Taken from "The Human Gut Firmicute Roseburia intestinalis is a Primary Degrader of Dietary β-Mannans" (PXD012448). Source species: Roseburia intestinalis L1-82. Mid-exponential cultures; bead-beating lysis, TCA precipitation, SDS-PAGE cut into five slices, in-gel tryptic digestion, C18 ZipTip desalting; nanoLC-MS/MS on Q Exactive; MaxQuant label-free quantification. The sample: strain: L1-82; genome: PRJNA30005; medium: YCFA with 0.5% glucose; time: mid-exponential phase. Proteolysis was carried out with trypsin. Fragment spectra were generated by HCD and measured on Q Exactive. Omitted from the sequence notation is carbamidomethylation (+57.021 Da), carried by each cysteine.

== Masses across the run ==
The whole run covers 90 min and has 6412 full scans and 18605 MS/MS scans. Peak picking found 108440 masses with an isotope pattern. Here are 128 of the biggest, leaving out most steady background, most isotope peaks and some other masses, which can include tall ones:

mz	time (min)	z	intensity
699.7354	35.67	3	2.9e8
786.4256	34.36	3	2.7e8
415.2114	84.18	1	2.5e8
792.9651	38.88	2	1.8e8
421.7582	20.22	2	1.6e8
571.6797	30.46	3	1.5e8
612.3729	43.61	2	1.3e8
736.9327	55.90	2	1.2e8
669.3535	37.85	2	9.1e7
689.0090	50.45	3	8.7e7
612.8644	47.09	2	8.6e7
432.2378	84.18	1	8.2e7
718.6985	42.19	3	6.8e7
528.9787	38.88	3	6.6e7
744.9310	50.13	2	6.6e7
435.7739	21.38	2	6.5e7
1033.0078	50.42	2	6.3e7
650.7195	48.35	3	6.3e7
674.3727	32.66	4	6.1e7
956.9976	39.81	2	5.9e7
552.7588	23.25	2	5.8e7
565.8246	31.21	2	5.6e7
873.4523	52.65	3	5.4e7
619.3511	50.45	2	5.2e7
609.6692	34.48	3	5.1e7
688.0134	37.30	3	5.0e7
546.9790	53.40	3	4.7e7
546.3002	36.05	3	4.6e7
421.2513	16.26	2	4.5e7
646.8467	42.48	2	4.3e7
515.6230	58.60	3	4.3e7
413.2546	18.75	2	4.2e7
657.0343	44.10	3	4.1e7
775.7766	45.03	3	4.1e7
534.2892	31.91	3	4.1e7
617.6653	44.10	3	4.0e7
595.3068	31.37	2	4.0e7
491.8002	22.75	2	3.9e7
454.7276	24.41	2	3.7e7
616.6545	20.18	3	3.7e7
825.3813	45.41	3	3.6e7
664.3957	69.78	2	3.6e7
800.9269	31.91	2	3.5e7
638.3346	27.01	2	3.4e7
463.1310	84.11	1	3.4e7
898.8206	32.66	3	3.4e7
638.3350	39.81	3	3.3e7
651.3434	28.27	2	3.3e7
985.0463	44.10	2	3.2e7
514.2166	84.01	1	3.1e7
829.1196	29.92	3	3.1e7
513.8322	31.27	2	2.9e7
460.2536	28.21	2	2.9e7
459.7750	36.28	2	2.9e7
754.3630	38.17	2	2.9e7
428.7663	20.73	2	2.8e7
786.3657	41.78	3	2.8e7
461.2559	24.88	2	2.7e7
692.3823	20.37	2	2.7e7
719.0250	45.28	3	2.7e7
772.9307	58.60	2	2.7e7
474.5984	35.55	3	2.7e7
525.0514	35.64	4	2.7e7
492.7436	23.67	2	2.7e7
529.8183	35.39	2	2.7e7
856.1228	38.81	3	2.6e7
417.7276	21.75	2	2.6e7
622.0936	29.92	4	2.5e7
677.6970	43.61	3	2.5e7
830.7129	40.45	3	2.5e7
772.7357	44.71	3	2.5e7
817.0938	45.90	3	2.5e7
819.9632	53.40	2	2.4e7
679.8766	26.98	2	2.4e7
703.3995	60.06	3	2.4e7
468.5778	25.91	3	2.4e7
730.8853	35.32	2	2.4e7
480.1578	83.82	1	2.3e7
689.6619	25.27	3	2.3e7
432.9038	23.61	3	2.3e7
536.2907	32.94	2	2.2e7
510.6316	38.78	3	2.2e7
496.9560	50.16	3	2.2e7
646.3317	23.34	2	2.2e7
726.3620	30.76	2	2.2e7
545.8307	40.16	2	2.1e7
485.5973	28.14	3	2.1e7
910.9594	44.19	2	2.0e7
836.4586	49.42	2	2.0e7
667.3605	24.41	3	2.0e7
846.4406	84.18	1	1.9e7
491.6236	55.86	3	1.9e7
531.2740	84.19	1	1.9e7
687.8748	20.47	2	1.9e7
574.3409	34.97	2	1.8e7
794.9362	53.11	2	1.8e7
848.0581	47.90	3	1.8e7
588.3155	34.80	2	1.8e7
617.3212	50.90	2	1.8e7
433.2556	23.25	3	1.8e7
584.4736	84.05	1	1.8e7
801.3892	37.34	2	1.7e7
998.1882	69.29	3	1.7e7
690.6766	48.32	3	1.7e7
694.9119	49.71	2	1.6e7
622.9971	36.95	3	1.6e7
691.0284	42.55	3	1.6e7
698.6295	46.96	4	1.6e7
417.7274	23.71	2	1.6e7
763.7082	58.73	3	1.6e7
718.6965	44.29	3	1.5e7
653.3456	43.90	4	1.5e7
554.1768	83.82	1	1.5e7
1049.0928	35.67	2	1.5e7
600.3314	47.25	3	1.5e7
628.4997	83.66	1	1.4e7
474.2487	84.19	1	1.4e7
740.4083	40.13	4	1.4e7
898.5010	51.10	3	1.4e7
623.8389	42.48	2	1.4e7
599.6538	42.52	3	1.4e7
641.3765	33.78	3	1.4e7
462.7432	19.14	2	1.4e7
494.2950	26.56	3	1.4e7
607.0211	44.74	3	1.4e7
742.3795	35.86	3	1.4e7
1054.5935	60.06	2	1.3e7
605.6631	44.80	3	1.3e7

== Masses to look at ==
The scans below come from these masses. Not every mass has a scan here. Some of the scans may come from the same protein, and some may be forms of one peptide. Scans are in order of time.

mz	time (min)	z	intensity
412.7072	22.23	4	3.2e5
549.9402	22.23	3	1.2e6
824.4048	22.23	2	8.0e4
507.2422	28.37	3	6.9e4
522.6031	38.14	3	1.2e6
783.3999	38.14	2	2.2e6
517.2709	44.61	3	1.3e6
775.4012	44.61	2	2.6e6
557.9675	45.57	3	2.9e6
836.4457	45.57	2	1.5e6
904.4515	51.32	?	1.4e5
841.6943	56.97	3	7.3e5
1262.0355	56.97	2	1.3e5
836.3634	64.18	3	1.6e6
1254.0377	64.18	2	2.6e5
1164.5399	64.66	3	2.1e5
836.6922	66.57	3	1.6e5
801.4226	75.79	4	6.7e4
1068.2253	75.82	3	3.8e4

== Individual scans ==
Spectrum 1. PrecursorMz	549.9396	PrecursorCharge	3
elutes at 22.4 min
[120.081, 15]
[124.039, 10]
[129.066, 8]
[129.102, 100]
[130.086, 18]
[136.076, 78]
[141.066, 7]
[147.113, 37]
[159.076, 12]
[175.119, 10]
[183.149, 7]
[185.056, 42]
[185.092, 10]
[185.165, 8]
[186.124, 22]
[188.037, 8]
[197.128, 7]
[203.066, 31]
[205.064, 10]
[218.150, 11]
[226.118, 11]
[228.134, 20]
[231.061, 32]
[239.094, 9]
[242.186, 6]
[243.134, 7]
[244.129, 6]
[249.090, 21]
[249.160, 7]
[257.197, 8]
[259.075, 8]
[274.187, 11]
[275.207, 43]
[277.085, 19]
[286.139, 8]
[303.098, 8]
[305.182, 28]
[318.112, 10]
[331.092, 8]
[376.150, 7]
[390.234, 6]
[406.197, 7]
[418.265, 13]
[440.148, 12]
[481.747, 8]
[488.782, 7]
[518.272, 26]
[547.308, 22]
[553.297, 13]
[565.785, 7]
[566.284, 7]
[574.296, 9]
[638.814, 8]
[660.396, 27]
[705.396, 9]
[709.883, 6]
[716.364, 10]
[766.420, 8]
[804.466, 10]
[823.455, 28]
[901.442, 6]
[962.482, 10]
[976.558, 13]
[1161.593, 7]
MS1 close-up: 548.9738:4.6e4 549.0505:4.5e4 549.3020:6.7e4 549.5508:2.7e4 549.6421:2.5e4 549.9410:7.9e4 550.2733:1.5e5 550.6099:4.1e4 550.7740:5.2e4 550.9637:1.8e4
Ions assigned: 147.113 y1+ +K | 275.207 y2+ +K | 390.234 y3+ +D | 553.297 y4+ +Y | 716.364 y5+ +Y | 901.442 y7+ +NA | 1161.593 y9+ +FL | 231.061 b2+ +DD | 129.102 y1-H2O+ | 130.086 y1-NH3+ | 257.197 y2-H2O+ | 203.066 a2+ | 120.081 immonium F | 136.076 immonium Y
Shortlist:
1. DDAGKFLNAYYDKK: secure
Source protein: Pyruvate, phosphate dikinase (ppdK, A0AAQ2UFV3)
Probable second peptide in the scan: M(ox)EYIEISAK, charge 2, m/z 550.27; its peaks: 218.150 y2+ | 277.085 b2+ | 305.182 y3+ | 418.265 y4+ | 440.148 b3+ | 547.308 y5+ | 660.396 y6+ | 823.455 y7+

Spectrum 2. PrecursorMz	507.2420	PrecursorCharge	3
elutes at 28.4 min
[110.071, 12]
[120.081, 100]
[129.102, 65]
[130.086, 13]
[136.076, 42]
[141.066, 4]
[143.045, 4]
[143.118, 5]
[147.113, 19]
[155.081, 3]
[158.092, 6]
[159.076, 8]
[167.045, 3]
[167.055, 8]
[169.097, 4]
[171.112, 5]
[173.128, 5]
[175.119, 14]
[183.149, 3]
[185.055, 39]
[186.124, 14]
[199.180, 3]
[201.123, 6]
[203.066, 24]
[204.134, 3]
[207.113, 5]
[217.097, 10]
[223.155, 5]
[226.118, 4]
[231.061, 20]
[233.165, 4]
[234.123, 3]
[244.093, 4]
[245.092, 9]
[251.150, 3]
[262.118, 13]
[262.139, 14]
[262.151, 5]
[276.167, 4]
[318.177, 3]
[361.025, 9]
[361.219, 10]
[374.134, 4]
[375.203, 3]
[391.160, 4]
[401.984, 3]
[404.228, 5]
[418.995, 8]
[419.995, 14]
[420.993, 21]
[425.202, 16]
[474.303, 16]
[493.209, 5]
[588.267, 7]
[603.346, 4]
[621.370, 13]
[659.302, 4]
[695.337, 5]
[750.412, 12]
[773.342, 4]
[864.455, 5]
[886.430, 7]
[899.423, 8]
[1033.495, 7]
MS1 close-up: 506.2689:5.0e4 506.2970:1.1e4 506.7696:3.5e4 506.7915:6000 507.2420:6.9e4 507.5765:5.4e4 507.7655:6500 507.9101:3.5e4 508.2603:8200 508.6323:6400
Against scan 1, the neutral mass is about 128.09 Da lighter. Recurring here: scan 1's b2+ and y1+. Moved by the same mass: scan 1's y3+ to 262.139 (y2+ here), y4+ to 425.202 (y3+ here), y5+ to 588.267 (y4+ here), y7+ to 773.342 (y6+ here), y9+ to 1033.495 (y8+ here).
Ions assigned: 147.113 y1+ +K | 262.139 y2+ +D | 425.202 y3+ +Y | 588.267 y4+ +Y | 659.302 y5+ +A | 773.342 y6+ +N | 886.430 y7+ +L | 1033.495 y8+ +F | 231.061 b2+ +DD | 129.102 y1-H2O+ | 130.086 y1-NH3+ | 203.066 a2+ | 244.093 internal DAG | 375.203 internal FLN | 404.228 internal AGKF | 120.081 immonium F | 136.076 immonium Y
Shortlist:
1. DDAGKFLNAYYDK: secure
Source protein: Pyruvate, phosphate dikinase (ppdK, A0AAQ2UFV3)
Probable second peptide in the scan: FNEFIVSR, charge 2, m/z 506.27; its peaks: 175.119 y1+ | 262.118 b2+ | 262.151 y2+ | 361.219 y3+ | 391.160 b3+ | 474.303 y4+ | 621.370 y5+ | 750.412 y6+ | 864.455 y7+

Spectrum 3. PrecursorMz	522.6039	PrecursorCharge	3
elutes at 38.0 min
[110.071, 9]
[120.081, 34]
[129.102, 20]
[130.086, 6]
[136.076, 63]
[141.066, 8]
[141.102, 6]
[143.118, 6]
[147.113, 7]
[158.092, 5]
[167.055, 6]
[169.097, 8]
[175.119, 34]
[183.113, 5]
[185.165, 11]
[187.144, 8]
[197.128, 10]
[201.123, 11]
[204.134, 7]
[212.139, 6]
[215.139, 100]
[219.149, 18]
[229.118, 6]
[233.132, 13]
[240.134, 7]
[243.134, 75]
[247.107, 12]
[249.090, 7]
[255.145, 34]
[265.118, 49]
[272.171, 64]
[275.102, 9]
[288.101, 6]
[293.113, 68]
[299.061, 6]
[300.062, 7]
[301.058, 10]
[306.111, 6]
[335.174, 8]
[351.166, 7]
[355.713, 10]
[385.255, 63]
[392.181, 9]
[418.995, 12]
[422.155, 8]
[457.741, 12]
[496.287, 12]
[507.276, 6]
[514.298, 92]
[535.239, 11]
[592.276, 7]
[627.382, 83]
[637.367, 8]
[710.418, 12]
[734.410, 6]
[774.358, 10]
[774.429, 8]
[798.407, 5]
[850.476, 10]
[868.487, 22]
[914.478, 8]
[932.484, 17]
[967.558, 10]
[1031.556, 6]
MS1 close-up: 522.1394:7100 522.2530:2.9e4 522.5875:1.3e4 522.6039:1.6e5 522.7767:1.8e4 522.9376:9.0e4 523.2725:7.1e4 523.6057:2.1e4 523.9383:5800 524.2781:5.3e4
Ions assigned: 175.119 y1+ +R | 272.171 y2+ +P | 385.255 y3+ +I | 514.298 y4+ +E | 627.382 y5+ +I | 932.484 y8+ +GTM(ox) | 1031.556 y9+ +V | 243.134 b2+ +LE | 535.239 b4+ +YE | 158.092 y1-NH3+ | 255.145 y2-NH3+ | 496.287 y4-H2O+ | 710.418 y6-CH4SO+ | 868.487 y8-CH4SO+ | 914.478 y8-H2O+ | 457.741 y8-H2O++ | 967.558 y9-CH4SO+ | 507.276 y9-H2O++ | 215.139 a2+ | 201.123 internal EV-CO | 229.118 internal EV | 249.090 internal TM(ox) | 265.118 internal EY-CO | 275.102 internal EY-H2O | 288.101 internal GTM(ox)-H2O | 293.113 internal EY | 306.111 internal GTM(ox) | 392.181 internal YEV | 422.155 internal EYE | 136.076 immonium Y
Shortlist:
1. LEYEVGTM(ox)IEIPR: secure
Source protein: Pyruvate, phosphate dikinase (ppdK, A0AAQ2UFV3)

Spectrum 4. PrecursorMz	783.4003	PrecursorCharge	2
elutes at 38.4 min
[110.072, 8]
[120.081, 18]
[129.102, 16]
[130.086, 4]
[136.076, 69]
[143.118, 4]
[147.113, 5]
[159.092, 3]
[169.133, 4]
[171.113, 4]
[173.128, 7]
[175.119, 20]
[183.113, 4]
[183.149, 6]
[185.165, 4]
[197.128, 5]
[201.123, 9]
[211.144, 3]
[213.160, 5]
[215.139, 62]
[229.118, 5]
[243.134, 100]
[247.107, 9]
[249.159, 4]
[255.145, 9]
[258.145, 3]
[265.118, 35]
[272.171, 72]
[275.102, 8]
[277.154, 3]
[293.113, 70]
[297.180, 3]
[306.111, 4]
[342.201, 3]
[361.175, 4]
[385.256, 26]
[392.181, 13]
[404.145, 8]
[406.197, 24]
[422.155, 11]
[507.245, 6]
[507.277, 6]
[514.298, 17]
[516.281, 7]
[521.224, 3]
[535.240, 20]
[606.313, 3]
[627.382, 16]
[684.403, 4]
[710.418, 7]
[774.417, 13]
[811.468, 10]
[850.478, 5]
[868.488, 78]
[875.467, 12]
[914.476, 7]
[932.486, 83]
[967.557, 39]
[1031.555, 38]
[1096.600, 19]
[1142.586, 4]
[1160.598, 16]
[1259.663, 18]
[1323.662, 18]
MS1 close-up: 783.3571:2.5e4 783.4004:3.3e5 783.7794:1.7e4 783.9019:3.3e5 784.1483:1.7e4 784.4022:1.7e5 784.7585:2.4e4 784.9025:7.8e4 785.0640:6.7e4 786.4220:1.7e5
Same neutral mass as scan 3, at another charge and at about the same time. Recurring here: scan 3's b4+, y1+, y2+, y3+, y4+, y5+, y8+ and y9+.
Ions assigned: 175.119 y1+ +R | 272.171 y2+ +P | 385.256 y3+ +I | 514.298 y4+ +E | 627.382 y5+ +I | 774.417 y6+ +M(ox) | 875.467 y7+ +T | 932.486 y8+ +G | 1031.555 y9+ +V | 516.281 y9++ | 1160.598 y10+ +E | 1323.662 y11+ +Y | 243.134 b2+ +LE | 406.197 b3+ +Y | 535.240 b4+ +E | 255.145 y2-NH3+ | 710.418 y6-CH4SO+ | 811.468 y7-CH4SO+ | 868.488 y8-CH4SO+ | 914.476 y8-H2O+ | 967.557 y9-CH4SO+ | 507.277 y9-H2O++ | 1096.600 y10-CH4SO+ | 1142.586 y10-H2O+ | 1259.663 y11-CH4SO+ | 215.139 a2+ | 507.245 a4+ | 183.149 internal IP-CO | 201.123 internal EV-CO | 211.144 internal IP | 229.118 internal EV | 258.145 internal VGT | 265.118 internal EY-CO | 275.102 internal EY-H2O | 293.113 internal EY | 306.111 internal GTM(ox) | 392.181 internal YEV | 404.145 internal EYE-H2O | 422.155 internal EYE | 521.224 internal EYEV | 136.076 immonium Y
Shortlist:
1. LEYEVGTM(ox)IEIPR: secure
Source protein: Pyruvate, phosphate dikinase (ppdK, A0AAQ2UFV3)

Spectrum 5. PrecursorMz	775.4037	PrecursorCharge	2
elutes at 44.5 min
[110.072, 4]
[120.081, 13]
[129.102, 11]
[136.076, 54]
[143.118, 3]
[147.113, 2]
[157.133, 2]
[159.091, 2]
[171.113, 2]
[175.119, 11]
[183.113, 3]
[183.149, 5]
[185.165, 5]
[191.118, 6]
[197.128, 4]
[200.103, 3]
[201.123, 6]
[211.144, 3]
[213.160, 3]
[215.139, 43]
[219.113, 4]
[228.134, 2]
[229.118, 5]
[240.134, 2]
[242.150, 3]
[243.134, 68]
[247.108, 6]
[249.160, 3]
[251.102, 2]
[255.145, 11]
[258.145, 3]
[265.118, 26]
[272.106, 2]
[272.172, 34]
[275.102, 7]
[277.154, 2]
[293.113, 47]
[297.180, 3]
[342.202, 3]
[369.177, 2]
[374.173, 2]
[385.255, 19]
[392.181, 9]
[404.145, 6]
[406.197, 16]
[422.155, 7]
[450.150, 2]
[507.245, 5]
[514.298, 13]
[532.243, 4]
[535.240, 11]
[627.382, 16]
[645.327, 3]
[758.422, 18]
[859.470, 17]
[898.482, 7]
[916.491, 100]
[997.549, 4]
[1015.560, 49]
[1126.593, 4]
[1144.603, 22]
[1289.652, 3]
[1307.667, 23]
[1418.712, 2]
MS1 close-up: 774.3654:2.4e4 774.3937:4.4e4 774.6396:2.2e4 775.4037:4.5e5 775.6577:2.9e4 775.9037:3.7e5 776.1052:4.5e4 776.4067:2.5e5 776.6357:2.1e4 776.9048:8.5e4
Relative to scan 4, this peptide measures about 15.99 Da lighter. Shared peaks include that scan's b2+, b3+, b4+, y1+, y2+, y3+, y4+ and y5+. Moved by the same mass: scan 4's y6+ to 758.422, y7+ to 859.470, y8+ to 916.491, y9+ to 1015.560, y10+ to 1144.603.
Ions assigned: 175.119 y1+ +R | 272.172 y2+ +P | 385.255 y3+ +I | 514.298 y4+ +E | 627.382 y5+ +I | 758.422 y6+ +M | 859.470 y7+ +T | 916.491 y8+ +G | 1015.560 y9+ +V | 1144.603 y10+ +E | 1307.667 y11+ +Y | 243.134 b2+ +LE | 406.197 b3+ +Y | 535.240 b4+ +E | 255.145 y2-NH3+ | 898.482 y8-H2O+ | 997.549 y9-H2O+ | 1126.593 y10-H2O+ | 1289.652 y11-H2O+ | 645.327 y11-H2O++ | 215.139 a2+ | 507.245 a4+ | 183.149 internal IP-CO | 201.123 internal EV-CO | 211.144 internal IP | 229.118 internal EV | 240.134 internal VGT-H2O | 258.145 internal VGT | 265.118 internal EY-CO | 275.102 internal EY-H2O | 293.113 internal EY | 374.173 internal MIE | 392.181 internal YEV | 404.145 internal EYE-H2O | 422.155 internal EYE | 136.076 immonium Y
Shortlist:
1. LEYEVGTMIEIPR: secure
Source protein: Pyruvate, phosphate dikinase (ppdK, A0AAQ2UFV3)

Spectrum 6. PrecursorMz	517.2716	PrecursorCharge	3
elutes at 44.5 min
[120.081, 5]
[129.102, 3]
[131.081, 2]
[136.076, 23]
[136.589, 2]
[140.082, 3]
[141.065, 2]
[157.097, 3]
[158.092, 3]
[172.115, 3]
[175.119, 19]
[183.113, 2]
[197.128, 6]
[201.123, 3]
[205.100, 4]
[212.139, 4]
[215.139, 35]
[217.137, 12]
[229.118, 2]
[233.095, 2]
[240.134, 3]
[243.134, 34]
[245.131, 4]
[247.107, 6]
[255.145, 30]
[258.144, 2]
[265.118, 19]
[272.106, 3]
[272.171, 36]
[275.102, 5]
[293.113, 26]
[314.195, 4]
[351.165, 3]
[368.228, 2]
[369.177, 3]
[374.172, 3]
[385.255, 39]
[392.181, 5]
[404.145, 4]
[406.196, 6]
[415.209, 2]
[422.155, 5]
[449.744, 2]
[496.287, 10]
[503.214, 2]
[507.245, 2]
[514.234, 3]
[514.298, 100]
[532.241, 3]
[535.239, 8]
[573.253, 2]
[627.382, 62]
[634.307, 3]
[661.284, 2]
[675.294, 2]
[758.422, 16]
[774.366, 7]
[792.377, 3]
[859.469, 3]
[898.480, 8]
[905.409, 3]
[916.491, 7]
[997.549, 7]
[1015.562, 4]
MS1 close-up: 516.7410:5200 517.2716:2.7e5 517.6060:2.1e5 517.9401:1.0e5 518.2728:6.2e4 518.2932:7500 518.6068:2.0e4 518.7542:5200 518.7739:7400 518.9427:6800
Same neutral mass as scan 5, at another charge and at about the same time. Recurring here: that scan's y2+, y3+, y4+, y5+, y6+, y7+, y8+ and y9+.
Ions assigned: 175.119 y1+ +R | 272.171 y2+ +P | 136.589 y2++ | 385.255 y3+ +I | 514.298 y4+ +E | 627.382 y5+ +I | 314.195 y5++ | 758.422 y6+ +M | 859.469 y7+ +T | 916.491 y8+ +G | 1015.562 y9+ +V | 243.134 b2+ +LE | 406.196 b3+ +Y | 535.239 b4+ +E | 634.307 b5+ +V | 792.377 b7+ +GT | 158.092 y1-NH3+ | 255.145 y2-NH3+ | 368.228 y3-NH3+ | 496.287 y4-H2O+ | 898.480 y8-H2O+ | 449.744 y8-H2O++ | 997.549 y9-H2O+ | 774.366 b7-H2O+ | 905.409 b8-H2O+ | 215.139 a2+ | 507.245 a4+ | 129.102 internal VG-CO | 157.097 internal VG | 201.123 internal EV-CO | 205.100 internal TM-CO | 217.137 internal MI-CO | 229.118 internal EV | 233.095 internal TM | 240.134 internal VGT-H2O | 245.131 internal MI | 258.144 internal VGT | 265.118 internal EY-CO | 275.102 internal EY-H2O | 293.113 internal EY | 374.172 internal MIE | 392.181 internal YEV | 404.145 internal EYE-H2O | 422.155 internal EYE | 136.076 immonium Y
Shortlist:
1. LEYEVGTMIEIPR: secure
Source protein: Pyruvate, phosphate dikinase (ppdK, A0AAQ2UFV3)

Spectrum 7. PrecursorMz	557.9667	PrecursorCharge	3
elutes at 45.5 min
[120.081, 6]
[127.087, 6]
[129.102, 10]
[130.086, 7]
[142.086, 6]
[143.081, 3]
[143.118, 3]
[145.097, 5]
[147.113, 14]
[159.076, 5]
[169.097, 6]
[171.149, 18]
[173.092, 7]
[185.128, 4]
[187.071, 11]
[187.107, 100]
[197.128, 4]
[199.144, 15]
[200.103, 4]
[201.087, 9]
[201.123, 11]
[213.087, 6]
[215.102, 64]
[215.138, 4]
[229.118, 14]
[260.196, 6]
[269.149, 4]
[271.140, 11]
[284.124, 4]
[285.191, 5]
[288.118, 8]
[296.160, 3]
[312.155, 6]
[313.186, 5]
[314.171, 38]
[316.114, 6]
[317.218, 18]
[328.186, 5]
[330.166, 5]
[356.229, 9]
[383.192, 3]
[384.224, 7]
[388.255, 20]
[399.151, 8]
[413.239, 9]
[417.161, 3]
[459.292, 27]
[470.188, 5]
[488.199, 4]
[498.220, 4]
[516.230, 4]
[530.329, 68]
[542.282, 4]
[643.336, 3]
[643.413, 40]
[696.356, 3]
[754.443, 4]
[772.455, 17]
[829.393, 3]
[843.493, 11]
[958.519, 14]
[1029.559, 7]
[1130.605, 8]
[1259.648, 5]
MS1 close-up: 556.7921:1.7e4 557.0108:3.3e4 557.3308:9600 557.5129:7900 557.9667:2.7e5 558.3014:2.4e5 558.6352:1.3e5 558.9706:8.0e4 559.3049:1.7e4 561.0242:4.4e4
Ions assigned: 147.113 y1+ +K | 260.196 y2+ +I | 317.218 y3+ +G | 388.255 y4+ +A | 459.292 y5+ +A | 530.329 y6+ +A | 643.413 y7+ +I | 772.455 y8+ +E | 843.493 y9+ +A | 958.519 y10+ +D | 1029.559 y11+ +A | 1130.605 y12+ +T | 1259.648 y13+ +E | 215.102 b2+ +DV | 314.171 b3+ +V | 413.239 b4+ +V | 542.282 b5+ +E | 643.336 b6+ +T | 829.393 b8+ +AD | 129.102 y1-H2O+ | 130.086 y1-NH3+ | 754.443 y8-H2O+ | 296.160 b3-H2O+ | 696.356 b7-H2O+ | 187.107 a2+ | 143.081 internal AA | 145.097 internal TA-CO | 159.076 internal AD-CO | 171.149 internal VV-CO | 173.092 internal TA | 185.128 internal IA | 187.071 internal AD | 199.144 internal VV | 200.103 internal AAG | 201.087 internal AE | 201.123 internal VE-CO | 229.118 internal VE | 271.140 internal AAAG | 288.118 internal TAD | 312.155 internal VET-H2O | 313.186 internal AAGI | 316.114 internal DAE | 328.186 internal VVE | 330.166 internal VET | 417.161 internal ETAD
Shortlist:
1. DVVVETADAEIAAAGIK: secure
Source protein: Pyruvate, phosphate dikinase (ppdK, A0AAQ2UFV3)

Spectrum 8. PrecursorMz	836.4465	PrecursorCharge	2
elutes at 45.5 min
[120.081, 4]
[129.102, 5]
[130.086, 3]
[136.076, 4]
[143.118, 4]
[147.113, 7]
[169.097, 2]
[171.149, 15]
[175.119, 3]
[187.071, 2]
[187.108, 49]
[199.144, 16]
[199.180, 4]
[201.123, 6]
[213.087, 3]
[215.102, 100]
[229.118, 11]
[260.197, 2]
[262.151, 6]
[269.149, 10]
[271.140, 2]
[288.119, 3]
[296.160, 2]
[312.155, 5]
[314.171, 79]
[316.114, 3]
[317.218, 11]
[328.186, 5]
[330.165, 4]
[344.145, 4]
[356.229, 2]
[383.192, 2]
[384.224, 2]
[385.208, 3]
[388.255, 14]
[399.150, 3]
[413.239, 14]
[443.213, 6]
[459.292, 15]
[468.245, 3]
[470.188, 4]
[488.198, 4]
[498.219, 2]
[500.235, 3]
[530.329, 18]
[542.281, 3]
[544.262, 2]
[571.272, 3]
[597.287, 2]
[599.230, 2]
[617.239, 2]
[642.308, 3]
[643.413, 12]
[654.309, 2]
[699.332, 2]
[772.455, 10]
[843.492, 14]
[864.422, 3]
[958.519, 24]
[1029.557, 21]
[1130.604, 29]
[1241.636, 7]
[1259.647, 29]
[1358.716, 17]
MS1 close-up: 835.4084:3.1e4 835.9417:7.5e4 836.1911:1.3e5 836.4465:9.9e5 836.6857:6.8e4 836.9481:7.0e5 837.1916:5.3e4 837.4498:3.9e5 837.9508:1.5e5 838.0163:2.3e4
Same neutral mass as scan 7, in a different charge state and at about the same time. Shared peaks include scan 7's y6+, y7+, y8+, y9+, y10+, y11+, y12+ and y13+.
Ions assigned: 147.113 y1+ +K | 260.197 y2+ +I | 317.218 y3+ +G | 388.255 y4+ +A | 459.292 y5+ +A | 530.329 y6+ +A | 643.413 y7+ +I | 772.455 y8+ +E | 843.492 y9+ +A | 958.519 y10+ +D | 1029.557 y11+ +A | 1130.604 y12+ +T | 1259.647 y13+ +E | 1358.716 y14+ +V | 215.102 b2+ +DV | 314.171 b3+ +V | 413.239 b4+ +V | 542.281 b5+ +E | 129.102 y1-H2O+ | 130.086 y1-NH3+ | 1241.636 y13-H2O+ | 296.160 b3-H2O+ | 187.108 a2+ | 171.149 internal VV-CO | 187.071 internal AD | 199.144 internal VV | 201.123 internal VE-CO | 229.118 internal VE | 271.140 internal AAAG | 288.119 internal TAD | 312.155 internal VET-H2O | 316.114 internal DAE | 328.186 internal VVE | 330.165 internal VET | 385.208 internal AEIA
Shortlist:
1. DVVVETADAEIAAAGIK: secure
Source protein: Pyruvate, phosphate dikinase (ppdK, A0AAQ2UFV3)

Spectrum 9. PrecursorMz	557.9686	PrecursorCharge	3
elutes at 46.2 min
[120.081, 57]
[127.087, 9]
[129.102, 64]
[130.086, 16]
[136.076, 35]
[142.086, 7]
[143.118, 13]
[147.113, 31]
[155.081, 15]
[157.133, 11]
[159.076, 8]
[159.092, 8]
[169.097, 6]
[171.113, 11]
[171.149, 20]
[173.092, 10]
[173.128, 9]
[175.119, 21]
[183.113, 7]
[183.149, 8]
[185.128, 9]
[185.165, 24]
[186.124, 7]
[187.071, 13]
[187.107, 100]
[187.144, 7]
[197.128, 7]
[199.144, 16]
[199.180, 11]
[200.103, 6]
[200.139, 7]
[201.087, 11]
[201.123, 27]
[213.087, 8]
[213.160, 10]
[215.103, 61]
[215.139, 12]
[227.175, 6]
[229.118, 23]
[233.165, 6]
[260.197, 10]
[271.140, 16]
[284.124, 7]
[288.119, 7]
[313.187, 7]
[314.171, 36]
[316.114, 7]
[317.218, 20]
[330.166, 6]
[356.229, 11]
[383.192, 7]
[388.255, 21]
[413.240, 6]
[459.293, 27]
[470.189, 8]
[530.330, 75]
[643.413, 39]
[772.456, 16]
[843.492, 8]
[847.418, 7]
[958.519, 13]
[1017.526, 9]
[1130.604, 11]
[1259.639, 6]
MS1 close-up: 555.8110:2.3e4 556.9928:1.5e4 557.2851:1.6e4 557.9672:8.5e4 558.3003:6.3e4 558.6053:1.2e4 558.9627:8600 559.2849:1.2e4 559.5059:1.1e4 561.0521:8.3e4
Same neutral mass as scan 8, in a different charge state. Recurring here: scan 8's y5+, y6+, y7+, y8+, y9+, y10+, y12+ and y13+.
Ions assigned: 147.113 y1+ +K | 260.197 y2+ +I | 317.218 y3+ +G | 388.255 y4+ +A | 459.293 y5+ +A | 530.330 y6+ +A | 643.413 y7+ +I | 772.456 y8+ +E | 843.492 y9+ +A | 958.519 y10+ +D | 1130.604 y12+ +TA | 1259.639 y13+ +E | 215.103 b2+ +DV | 314.171 b3+ +V | 413.240 b4+ +V | 129.102 y1-H2O+ | 130.086 y1-NH3+ | 187.107 a2+ | 143.118 internal GI-CO | 155.081 internal TA-H2O | 157.133 internal IA-CO | 159.076 internal AD-CO | 171.113 internal GI | 171.149 internal VV-CO | 173.092 internal TA | 185.128 internal IA | 187.071 internal AD | 199.144 internal VV | 200.103 internal AAG | 201.087 internal AE | 201.123 internal VE-CO | 229.118 internal VE | 271.140 internal AAAG | 288.119 internal TAD | 313.187 internal AAGI | 316.114 internal DAE | 330.166 internal VET
Shortlist:
1. DVVVETADAEIAAAGIK: secure
Source protein: Pyruvate, phosphate dikinase (ppdK, A0AAQ2UFV3)

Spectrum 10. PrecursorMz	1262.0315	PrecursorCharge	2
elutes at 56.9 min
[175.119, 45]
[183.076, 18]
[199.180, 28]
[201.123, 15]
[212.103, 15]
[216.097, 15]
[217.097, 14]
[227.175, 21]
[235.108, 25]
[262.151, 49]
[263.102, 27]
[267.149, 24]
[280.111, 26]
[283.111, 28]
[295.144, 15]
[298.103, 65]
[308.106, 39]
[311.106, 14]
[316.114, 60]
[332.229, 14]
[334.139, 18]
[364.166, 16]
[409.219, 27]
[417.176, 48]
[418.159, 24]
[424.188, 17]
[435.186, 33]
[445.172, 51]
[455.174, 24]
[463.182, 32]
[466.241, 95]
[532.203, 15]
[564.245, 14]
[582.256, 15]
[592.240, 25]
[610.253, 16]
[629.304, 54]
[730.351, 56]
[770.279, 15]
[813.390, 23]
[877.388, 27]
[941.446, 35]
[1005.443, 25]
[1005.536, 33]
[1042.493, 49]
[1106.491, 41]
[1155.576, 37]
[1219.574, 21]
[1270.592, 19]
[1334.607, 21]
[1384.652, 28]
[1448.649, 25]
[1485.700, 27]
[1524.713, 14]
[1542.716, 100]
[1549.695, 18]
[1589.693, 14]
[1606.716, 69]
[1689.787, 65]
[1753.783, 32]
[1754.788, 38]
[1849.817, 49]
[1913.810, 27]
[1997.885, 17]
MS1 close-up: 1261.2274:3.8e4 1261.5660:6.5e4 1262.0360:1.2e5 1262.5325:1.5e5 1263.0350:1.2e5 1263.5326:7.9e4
Ions assigned: 175.119 y1+ +R | 262.151 y2+ +S | 409.219 y3+ +F | 466.241 y4+ +G | 629.304 y5+ +Y | 730.351 y6+ +T | 877.388 y7+ +M(ox) | 1005.443 y8+ +Q | 1106.491 y9+ +T | 1219.574 y10+ +L | 1334.607 y11+ +D | 1448.649 y12+ +N | 1549.695 y13+ +T | 1606.716 y14+ +G | 1753.783 y15+ +F | 1913.810 y16+ +C | 316.114 b3+ +EAD | 463.182 b4+ +F | 610.253 b5+ +F | 770.279 b6+ +C | 813.390 y7-CH4SO+ | 941.446 y8-CH4SO+ | 1042.493 y9-CH4SO+ | 1155.576 y10-CH4SO+ | 1384.652 y12-CH4SO+ | 1485.700 y13-CH4SO+ | 1542.716 y14-CH4SO+ | 1589.693 y14-NH3+ | 1689.787 y15-CH4SO+ | 1849.817 y16-CH4SO+ | 183.076 b2-H2O+ | 298.103 b3-H2O+ | 445.172 b4-H2O+ | 592.240 b5-H2O+ | 435.186 a4+ | 582.256 a5+ | 216.097 internal TN | 217.097 internal FS-H2O | 235.108 internal FS | 263.102 internal DF | 267.149 internal FF-CO | 280.111 internal FC-CO | 295.144 internal FF | 308.106 internal FC | 334.139 internal ADF | 455.174 internal FFC | 1754.788 y15+ M+1
Shortlist:
1. EADFFCFGTNDLTQM(ox)TYGFSR: secure
Source protein: Pyruvate, phosphate dikinase (ppdK, A0AAQ2UFV3)

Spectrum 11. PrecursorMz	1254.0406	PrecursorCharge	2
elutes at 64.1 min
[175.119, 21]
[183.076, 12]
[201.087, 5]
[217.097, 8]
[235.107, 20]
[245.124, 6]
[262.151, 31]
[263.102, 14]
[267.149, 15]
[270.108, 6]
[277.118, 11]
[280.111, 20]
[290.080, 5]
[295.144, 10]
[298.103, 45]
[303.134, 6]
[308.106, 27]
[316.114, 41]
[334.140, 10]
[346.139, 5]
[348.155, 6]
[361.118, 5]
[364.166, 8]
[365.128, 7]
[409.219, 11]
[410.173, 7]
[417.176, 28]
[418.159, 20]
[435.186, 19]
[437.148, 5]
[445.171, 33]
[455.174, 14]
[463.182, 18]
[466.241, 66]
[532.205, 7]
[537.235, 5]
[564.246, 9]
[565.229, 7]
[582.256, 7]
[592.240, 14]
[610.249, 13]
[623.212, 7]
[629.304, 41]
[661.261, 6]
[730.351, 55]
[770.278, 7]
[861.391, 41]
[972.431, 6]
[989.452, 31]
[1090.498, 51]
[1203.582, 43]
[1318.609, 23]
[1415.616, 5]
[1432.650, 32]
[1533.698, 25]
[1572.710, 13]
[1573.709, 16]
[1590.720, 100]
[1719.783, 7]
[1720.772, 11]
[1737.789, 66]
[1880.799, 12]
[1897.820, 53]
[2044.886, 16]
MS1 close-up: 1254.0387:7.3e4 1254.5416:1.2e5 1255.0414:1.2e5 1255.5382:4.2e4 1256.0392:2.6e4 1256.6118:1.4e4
Compared with scan 10, the neutral mass is about 15.98 Da lighter. Shared peaks include scan 10's b5+, b6+, y1+, y2+, y3+, y4+, y5+ and y6+. Shifted by that mass: that scan's y7+ to 861.391, y8+ to 989.452, y9+ to 1090.498, y10+ to 1203.582, y11+ to 1318.609.
Ions assigned: 175.119 y1+ +R | 262.151 y2+ +S | 409.219 y3+ +F | 466.241 y4+ +G | 629.304 y5+ +Y | 730.351 y6+ +T | 861.391 y7+ +M | 989.452 y8+ +Q | 1090.498 y9+ +T | 1203.582 y10+ +L | 1318.609 y11+ +D | 1432.650 y12+ +N | 1533.698 y13+ +T | 1590.720 y14+ +G | 1737.789 y15+ +F | 1897.820 y16+ +C | 2044.886 y17+ +F | 201.087 b2+ +EA | 316.114 b3+ +D | 463.182 b4+ +F | 610.249 b5+ +F | 770.278 b6+ +C | 245.124 y2-NH3+ | 972.431 y8-NH3+ | 1415.616 y12-NH3+ | 1572.710 y14-H2O+ | 1719.783 y15-H2O+ | 1720.772 y15-NH3+ | 1880.799 y16-NH3+ | 183.076 b2-H2O+ | 298.103 b3-H2O+ | 445.171 b4-H2O+ | 592.240 b5-H2O+ | 435.186 a4+ | 582.256 a5+ | 217.097 internal FS-H2O | 235.107 internal FS | 263.102 internal DF | 267.149 internal FF-CO | 280.111 internal FC-CO | 295.144 internal FF | 308.106 internal FC | 334.140 internal ADF | 365.128 internal CFG | 410.173 internal DFF | 455.174 internal FFC | 1573.709 y14-H2O+ M+1
Shortlist:
1. EADFFCFGTNDLTQMTYGFSR: secure
Source protein: Pyruvate, phosphate dikinase (ppdK, A0AAQ2UFV3)

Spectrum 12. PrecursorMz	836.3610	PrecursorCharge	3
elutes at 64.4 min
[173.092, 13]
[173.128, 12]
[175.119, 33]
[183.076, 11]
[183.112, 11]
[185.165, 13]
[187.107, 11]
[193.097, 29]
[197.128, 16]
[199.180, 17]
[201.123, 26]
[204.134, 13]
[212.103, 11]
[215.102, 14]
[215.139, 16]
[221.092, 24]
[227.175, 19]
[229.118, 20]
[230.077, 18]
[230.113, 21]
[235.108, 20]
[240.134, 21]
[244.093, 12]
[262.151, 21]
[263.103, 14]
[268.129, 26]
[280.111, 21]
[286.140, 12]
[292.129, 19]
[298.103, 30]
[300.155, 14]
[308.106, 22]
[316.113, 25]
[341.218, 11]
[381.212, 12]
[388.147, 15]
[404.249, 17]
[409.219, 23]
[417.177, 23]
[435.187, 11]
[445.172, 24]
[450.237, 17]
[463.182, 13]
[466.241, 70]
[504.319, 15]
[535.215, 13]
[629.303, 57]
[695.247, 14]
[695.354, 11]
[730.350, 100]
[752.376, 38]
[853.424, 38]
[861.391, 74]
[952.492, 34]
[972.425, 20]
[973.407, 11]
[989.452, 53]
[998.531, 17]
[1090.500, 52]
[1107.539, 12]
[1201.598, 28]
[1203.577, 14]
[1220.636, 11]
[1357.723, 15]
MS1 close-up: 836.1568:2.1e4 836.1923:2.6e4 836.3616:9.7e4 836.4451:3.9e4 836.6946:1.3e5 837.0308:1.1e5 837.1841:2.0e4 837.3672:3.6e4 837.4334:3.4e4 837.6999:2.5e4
The same neutral mass as scan 11, at another charge and at about the same time. Recurring here: that scan's y3+, y4+, y5+, y6+, y7+, y8+, y9+ and y10+.
Ions assigned: 175.119 y1+ +R | 262.151 y2+ +S | 409.219 y3+ +F | 466.241 y4+ +G | 629.303 y5+ +Y | 730.350 y6+ +T | 861.391 y7+ +M | 989.452 y8+ +Q | 1090.500 y9+ +T | 1203.577 y10+ +L | 316.113 b3+ +EAD | 463.182 b4+ +F | 972.425 y8-NH3+ | 183.076 b2-H2O+ | 298.103 b3-H2O+ | 445.172 b4-H2O+ | 173.092 a2+ | 435.187 a4+ | 193.097 internal YG-CO | 197.128 internal LT-H2O | 201.123 internal DL-CO | 212.103 internal TQ-H2O | 215.139 internal LT | 221.092 internal YG | 229.118 internal DL | 230.077 internal ND | 230.113 internal TQ | 235.108 internal FS | 263.103 internal DF | 280.111 internal FC-CO | 292.129 internal GFS | 308.106 internal FC | 388.147 internal GTND
Shortlist:
1. EADFFCFGTNDLTQMTYGFSR: secure
Source protein: Pyruvate, phosphate dikinase (ppdK, A0AAQ2UFV3)

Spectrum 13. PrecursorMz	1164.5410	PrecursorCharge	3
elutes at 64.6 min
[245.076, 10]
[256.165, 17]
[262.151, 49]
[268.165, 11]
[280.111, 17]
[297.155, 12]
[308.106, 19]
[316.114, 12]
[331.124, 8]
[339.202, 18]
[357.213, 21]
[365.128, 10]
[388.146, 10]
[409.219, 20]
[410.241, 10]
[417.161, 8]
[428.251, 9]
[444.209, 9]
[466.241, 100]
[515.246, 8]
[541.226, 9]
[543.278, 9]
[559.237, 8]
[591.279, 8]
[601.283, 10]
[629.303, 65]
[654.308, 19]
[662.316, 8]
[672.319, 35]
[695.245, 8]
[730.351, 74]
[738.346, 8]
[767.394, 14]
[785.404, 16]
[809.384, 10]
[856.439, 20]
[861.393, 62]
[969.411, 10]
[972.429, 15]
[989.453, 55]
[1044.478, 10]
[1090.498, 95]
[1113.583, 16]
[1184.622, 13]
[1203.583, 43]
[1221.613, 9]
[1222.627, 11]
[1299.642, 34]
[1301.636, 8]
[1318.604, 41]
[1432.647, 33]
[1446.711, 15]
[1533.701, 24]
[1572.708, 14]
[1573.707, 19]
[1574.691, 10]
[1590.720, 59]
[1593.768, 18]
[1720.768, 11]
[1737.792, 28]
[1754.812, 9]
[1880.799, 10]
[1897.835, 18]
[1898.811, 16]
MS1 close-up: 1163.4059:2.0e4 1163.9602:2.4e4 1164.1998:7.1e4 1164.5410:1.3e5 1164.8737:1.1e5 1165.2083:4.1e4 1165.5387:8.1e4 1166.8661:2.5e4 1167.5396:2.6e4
Ions assigned: 262.151 y2+ +SR | 409.219 y3+ +F | 466.241 y4+ +G | 629.303 y5+ +Y | 730.351 y6+ +T | 861.393 y7+ +M | 989.453 y8+ +Q | 1090.498 y9+ +T | 1203.583 y10+ +L | 1318.604 y11+ +D | 1432.647 y12+ +N | 1533.701 y13+ +T | 1590.720 y14+ +G | 1737.792 y15+ +F | 1897.835 y16+ +C | 256.165 b3+ +AAL | 357.213 b4+ +T | 428.251 b5+ +A | 543.278 b6+ +D | 672.319 b7+ +E | 785.404 b8+ +I | 856.439 b9+ +A | 1113.583 b11+ +KE | 1184.622 b12+ +A | 1299.642 b13+ +D | 1446.711 b14+ +F | 1593.768 b15+ +F | 972.429 y8-NH3+ | 1572.708 y14-H2O+ | 1573.707 y14-NH3+ | 1720.768 y15-NH3+ | 1880.799 y16-NH3+ | 339.202 b4-H2O+ | 410.241 b5-H2O+ | 654.308 b7-H2O+ | 767.394 b8-H2O+ | 245.076 internal DE | 280.111 internal FC-CO | 308.106 internal FC | 316.114 internal ADE | 331.124 internal TND | 365.128 internal CFG | 388.146 internal GTND | 417.161 internal TADE | 444.209 internal KEAD
Shortlist:
1. AALTADEIAKEADFFCFGTNDLTQMTYGFSR picked at isotope +1: secure
Source protein: Pyruvate, phosphate dikinase (ppdK, A0AAQ2UFV3)

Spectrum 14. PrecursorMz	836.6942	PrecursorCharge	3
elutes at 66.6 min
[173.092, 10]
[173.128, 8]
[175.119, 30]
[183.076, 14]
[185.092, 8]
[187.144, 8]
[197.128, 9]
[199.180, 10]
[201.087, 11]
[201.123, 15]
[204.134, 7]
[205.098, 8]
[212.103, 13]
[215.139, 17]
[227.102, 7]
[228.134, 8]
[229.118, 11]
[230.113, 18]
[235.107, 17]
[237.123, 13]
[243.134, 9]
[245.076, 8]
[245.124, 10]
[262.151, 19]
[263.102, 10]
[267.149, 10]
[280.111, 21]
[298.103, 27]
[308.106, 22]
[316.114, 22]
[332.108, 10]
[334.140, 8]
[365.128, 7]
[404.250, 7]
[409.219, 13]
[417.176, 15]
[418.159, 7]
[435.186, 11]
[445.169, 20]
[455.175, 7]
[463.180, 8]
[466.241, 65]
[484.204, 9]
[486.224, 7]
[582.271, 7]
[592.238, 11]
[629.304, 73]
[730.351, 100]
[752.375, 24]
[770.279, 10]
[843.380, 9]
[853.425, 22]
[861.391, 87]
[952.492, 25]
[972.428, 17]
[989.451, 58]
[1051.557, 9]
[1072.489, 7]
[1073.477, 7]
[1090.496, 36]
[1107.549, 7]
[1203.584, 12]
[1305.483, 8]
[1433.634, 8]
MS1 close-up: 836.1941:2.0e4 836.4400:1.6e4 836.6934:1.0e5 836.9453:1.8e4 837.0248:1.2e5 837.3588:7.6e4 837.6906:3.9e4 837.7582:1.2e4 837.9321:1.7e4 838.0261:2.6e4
Compared with scan 11, the neutral mass is about 0.99 Da heavier. Shared peaks include scan 11's y3+, y4+, y5+, y6+, y7+, y8+, y9+ and y10+. Shifted by that mass: scan 11's y12+ to 1433.634.
Ions assigned: 175.119 y1+ +R | 262.151 y2+ +S | 409.219 y3+ +F | 466.241 y4+ +G | 629.304 y5+ +Y | 730.351 y6+ +T | 861.391 y7+ +M | 989.451 y8+ +Q | 1090.496 y9+ +T | 1203.584 y10+ +L | 1433.634 y12+ +N(deam)D | 201.087 b2+ +EA | 316.114 b3+ +D | 463.180 b4+ +F | 770.279 b6+ +FC | 1305.483 b11+ | 245.124 y2-NH3+ | 843.380 y7-H2O+ | 972.428 y8-NH3+ | 486.224 y8-H2O++ | 1072.489 y9-H2O+ | 1073.477 y9-NH3+ | 183.076 b2-H2O+ | 298.103 b3-H2O+ | 445.169 b4-H2O+ | 592.238 b5-H2O+ | 173.092 a2+ | 435.186 a4+ | 187.144 internal LT-CO | 197.128 internal LT-H2O | 201.123 internal DL-CO | 205.098 internal FG | 212.103 internal TQ-H2O | 215.139 internal LT | 229.118 internal DL | 230.113 internal TQ | 235.107 internal FS | 263.102 internal DF | 280.111 internal FC-CO | 308.106 internal FC | 332.108 internal TN(deam)D | 334.140 internal ADF | 365.128 internal CFG | 455.175 internal FFC
Shortlist:
1. EADFFCFGTN(deam)DLTQMTYGFSR: uncertain
2. EADFFCFGTNDLTQMTYGFSR picked at isotope +1: outside chance
Deamidation and a 13C precursor both add about 1 Da.
Source protein: Pyruvate, phosphate dikinase (ppdK, A0AAQ2UFV3)

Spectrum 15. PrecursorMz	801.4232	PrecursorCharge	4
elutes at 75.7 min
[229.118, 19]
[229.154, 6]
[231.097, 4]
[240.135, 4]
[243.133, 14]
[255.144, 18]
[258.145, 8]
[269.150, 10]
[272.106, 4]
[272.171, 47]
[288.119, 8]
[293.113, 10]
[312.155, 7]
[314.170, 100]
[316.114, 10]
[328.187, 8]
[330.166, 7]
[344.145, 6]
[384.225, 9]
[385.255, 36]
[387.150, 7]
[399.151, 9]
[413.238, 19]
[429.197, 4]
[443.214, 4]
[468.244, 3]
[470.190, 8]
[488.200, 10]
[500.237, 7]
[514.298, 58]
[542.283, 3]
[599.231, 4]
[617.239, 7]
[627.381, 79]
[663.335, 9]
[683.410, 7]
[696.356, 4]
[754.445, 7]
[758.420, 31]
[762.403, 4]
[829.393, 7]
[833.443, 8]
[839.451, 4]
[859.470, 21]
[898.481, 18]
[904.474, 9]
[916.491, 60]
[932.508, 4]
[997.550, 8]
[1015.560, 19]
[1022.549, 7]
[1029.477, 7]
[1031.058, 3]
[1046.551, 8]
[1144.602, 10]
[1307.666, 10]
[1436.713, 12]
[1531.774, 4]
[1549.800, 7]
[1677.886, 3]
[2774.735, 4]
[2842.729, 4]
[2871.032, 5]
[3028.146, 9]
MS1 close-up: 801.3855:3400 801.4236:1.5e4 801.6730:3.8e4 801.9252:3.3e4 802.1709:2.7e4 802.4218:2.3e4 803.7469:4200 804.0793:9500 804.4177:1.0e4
Against scan 9, the neutral mass is about 1530.78 Da heavier. Recurring here: scan 9's b3+ and b4+. Moved by the same mass: that scan's y1+ to 1677.886 (y14+ here).
Ions assigned: 272.171 y2+ +PR | 385.255 y3+ +I | 514.298 y4+ +E | 627.381 y5+ +I | 758.420 y6+ +M | 859.470 y7+ +T | 916.491 y8+ +G | 1015.560 y9+ +V | 1144.602 y10+ +E | 1307.666 y11+ +Y | 1436.713 y12+ +E | 1549.800 y13+ +L | 1677.886 y14+ +K | 839.451 y14++ | 1031.058 y19++ | 314.170 b3+ +DVV | 413.238 b4+ +V | 542.283 b5+ +E | 829.393 b8+ +TAD | 1029.477 b10+ +AE | 255.144 y2-NH3+ | 898.481 y8-H2O+ | 997.550 y9-H2O+ | 1531.774 y13-H2O+ | 1022.549 y19-NH3++ | 696.356 b7-H2O+ | 229.118 internal VE | 231.097 internal ET | 240.135 internal VGT-H2O | 243.133 internal EI | 258.145 internal VGT | 288.119 internal TAD | 293.113 internal EY | 312.155 internal VET-H2O | 316.114 internal DAE | 328.187 internal VVE | 330.166 internal VET | 387.150 internal ADAE | 429.197 internal DAEI
Shortlist:
1. DVVVETADAEIAAAGIKLEYEVGTMIEIPR: secure
Source protein: Pyruvate, phosphate dikinase (ppdK, A0AAQ2UFV3)

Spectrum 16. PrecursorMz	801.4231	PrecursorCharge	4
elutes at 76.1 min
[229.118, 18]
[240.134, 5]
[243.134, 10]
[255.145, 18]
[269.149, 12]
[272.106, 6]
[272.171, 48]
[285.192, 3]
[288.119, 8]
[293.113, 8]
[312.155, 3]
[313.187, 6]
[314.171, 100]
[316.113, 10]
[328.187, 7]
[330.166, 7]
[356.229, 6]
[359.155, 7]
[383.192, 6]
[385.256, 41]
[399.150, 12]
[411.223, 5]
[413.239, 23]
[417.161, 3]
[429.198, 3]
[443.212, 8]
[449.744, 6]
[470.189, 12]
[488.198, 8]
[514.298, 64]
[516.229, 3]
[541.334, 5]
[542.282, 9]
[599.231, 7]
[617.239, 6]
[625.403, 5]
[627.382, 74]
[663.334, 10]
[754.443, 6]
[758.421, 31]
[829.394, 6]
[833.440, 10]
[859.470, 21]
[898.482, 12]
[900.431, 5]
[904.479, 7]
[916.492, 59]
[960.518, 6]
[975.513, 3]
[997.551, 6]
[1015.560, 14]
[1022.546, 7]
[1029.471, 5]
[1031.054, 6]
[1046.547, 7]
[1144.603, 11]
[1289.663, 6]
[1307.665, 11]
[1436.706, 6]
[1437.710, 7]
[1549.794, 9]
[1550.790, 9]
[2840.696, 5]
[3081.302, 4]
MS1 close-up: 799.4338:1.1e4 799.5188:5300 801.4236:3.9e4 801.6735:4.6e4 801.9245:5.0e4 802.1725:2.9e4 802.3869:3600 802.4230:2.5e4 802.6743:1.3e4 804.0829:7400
The same precursor as scan 15 and at about the same time. Recurring here: that scan's y7+, y8+, y9+, y10+, y11+, y12+, y13+ and y19++.
Ions assigned: 272.171 y2+ +PR | 385.256 y3+ +I | 514.298 y4+ +E | 627.382 y5+ +I | 758.421 y6+ +M | 859.470 y7+ +T | 916.492 y8+ +G | 1015.560 y9+ +V | 1144.603 y10+ +E | 1307.665 y11+ +Y | 1436.706 y12+ +E | 1549.794 y13+ +L | 1031.054 y19++ | 314.171 b3+ +DVV | 413.239 b4+ +V | 542.282 b5+ +E | 829.394 b8+ +TAD | 900.431 b9+ +A | 1029.471 b10+ +E | 255.145 y2-NH3+ | 898.482 y8-H2O+ | 449.744 y8-H2O++ | 997.551 y9-H2O+ | 1289.663 y11-H2O+ | 1022.546 y19-NH3++ | 229.118 internal VE | 243.134 internal EI | 288.119 internal TAD | 293.113 internal EY | 312.155 internal VET-H2O | 313.187 internal AAGI | 316.113 internal DAE | 328.187 internal VVE | 330.166 internal VET | 359.155 internal TADA | 417.161 internal ETAD | 429.198 internal DAEI | 1437.710 y12+ M+1 | 1550.790 y13+ M+1
Shortlist:
1. DVVVETADAEIAAAGIKLEYEVGTMIEIPR: secure
Source protein: Pyruvate, phosphate dikinase (ppdK, A0AAQ2UFV3)

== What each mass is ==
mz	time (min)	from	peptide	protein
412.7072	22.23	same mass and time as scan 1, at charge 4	DDAGKFLNAYYDKK	ppdK
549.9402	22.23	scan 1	DDAGKFLNAYYDKK	ppdK
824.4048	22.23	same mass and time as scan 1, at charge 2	DDAGKFLNAYYDKK	ppdK
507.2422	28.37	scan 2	DDAGKFLNAYYDK	ppdK
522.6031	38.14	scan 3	LEYEVGTM(ox)IEIPR	ppdK
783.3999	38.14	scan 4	LEYEVGTM(ox)IEIPR	ppdK
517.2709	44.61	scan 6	LEYEVGTMIEIPR	ppdK
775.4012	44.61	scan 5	LEYEVGTMIEIPR	ppdK
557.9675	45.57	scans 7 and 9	DVVVETADAEIAAAGIK	ppdK
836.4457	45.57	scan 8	DVVVETADAEIAAAGIK	ppdK
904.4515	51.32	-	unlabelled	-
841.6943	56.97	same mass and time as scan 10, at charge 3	EADFFCFGTNDLTQM(ox)TYGFSR	ppdK
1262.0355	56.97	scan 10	EADFFCFGTNDLTQM(ox)TYGFSR	ppdK
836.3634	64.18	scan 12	EADFFCFGTNDLTQMTYGFSR	ppdK
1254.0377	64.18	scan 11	EADFFCFGTNDLTQMTYGFSR	ppdK
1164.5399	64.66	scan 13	AALTADEIAKEADFFCFGTNDLTQMTYGFSR picked at isotope +1	ppdK
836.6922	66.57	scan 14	EADFFCFGTN(deam)DLTQMTYGFSR (uncertain)	ppdK
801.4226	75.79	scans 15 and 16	DVVVETADAEIAAAGIKLEYEVGTMIEIPR	ppdK
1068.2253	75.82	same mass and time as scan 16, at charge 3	DVVVETADAEIAAAGIKLEYEVGTMIEIPR	ppdK

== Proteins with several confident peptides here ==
- Scans 1, 2, 3, 4, 5, 6, 7, 8, 9, 10, 11, 12, 13, 14, 15 and 16: 7 peptides of Pyruvate, phosphate dikinase (ppdK, A0AAQ2UFV3). These scans cover residues 723-797 of its 880 residues.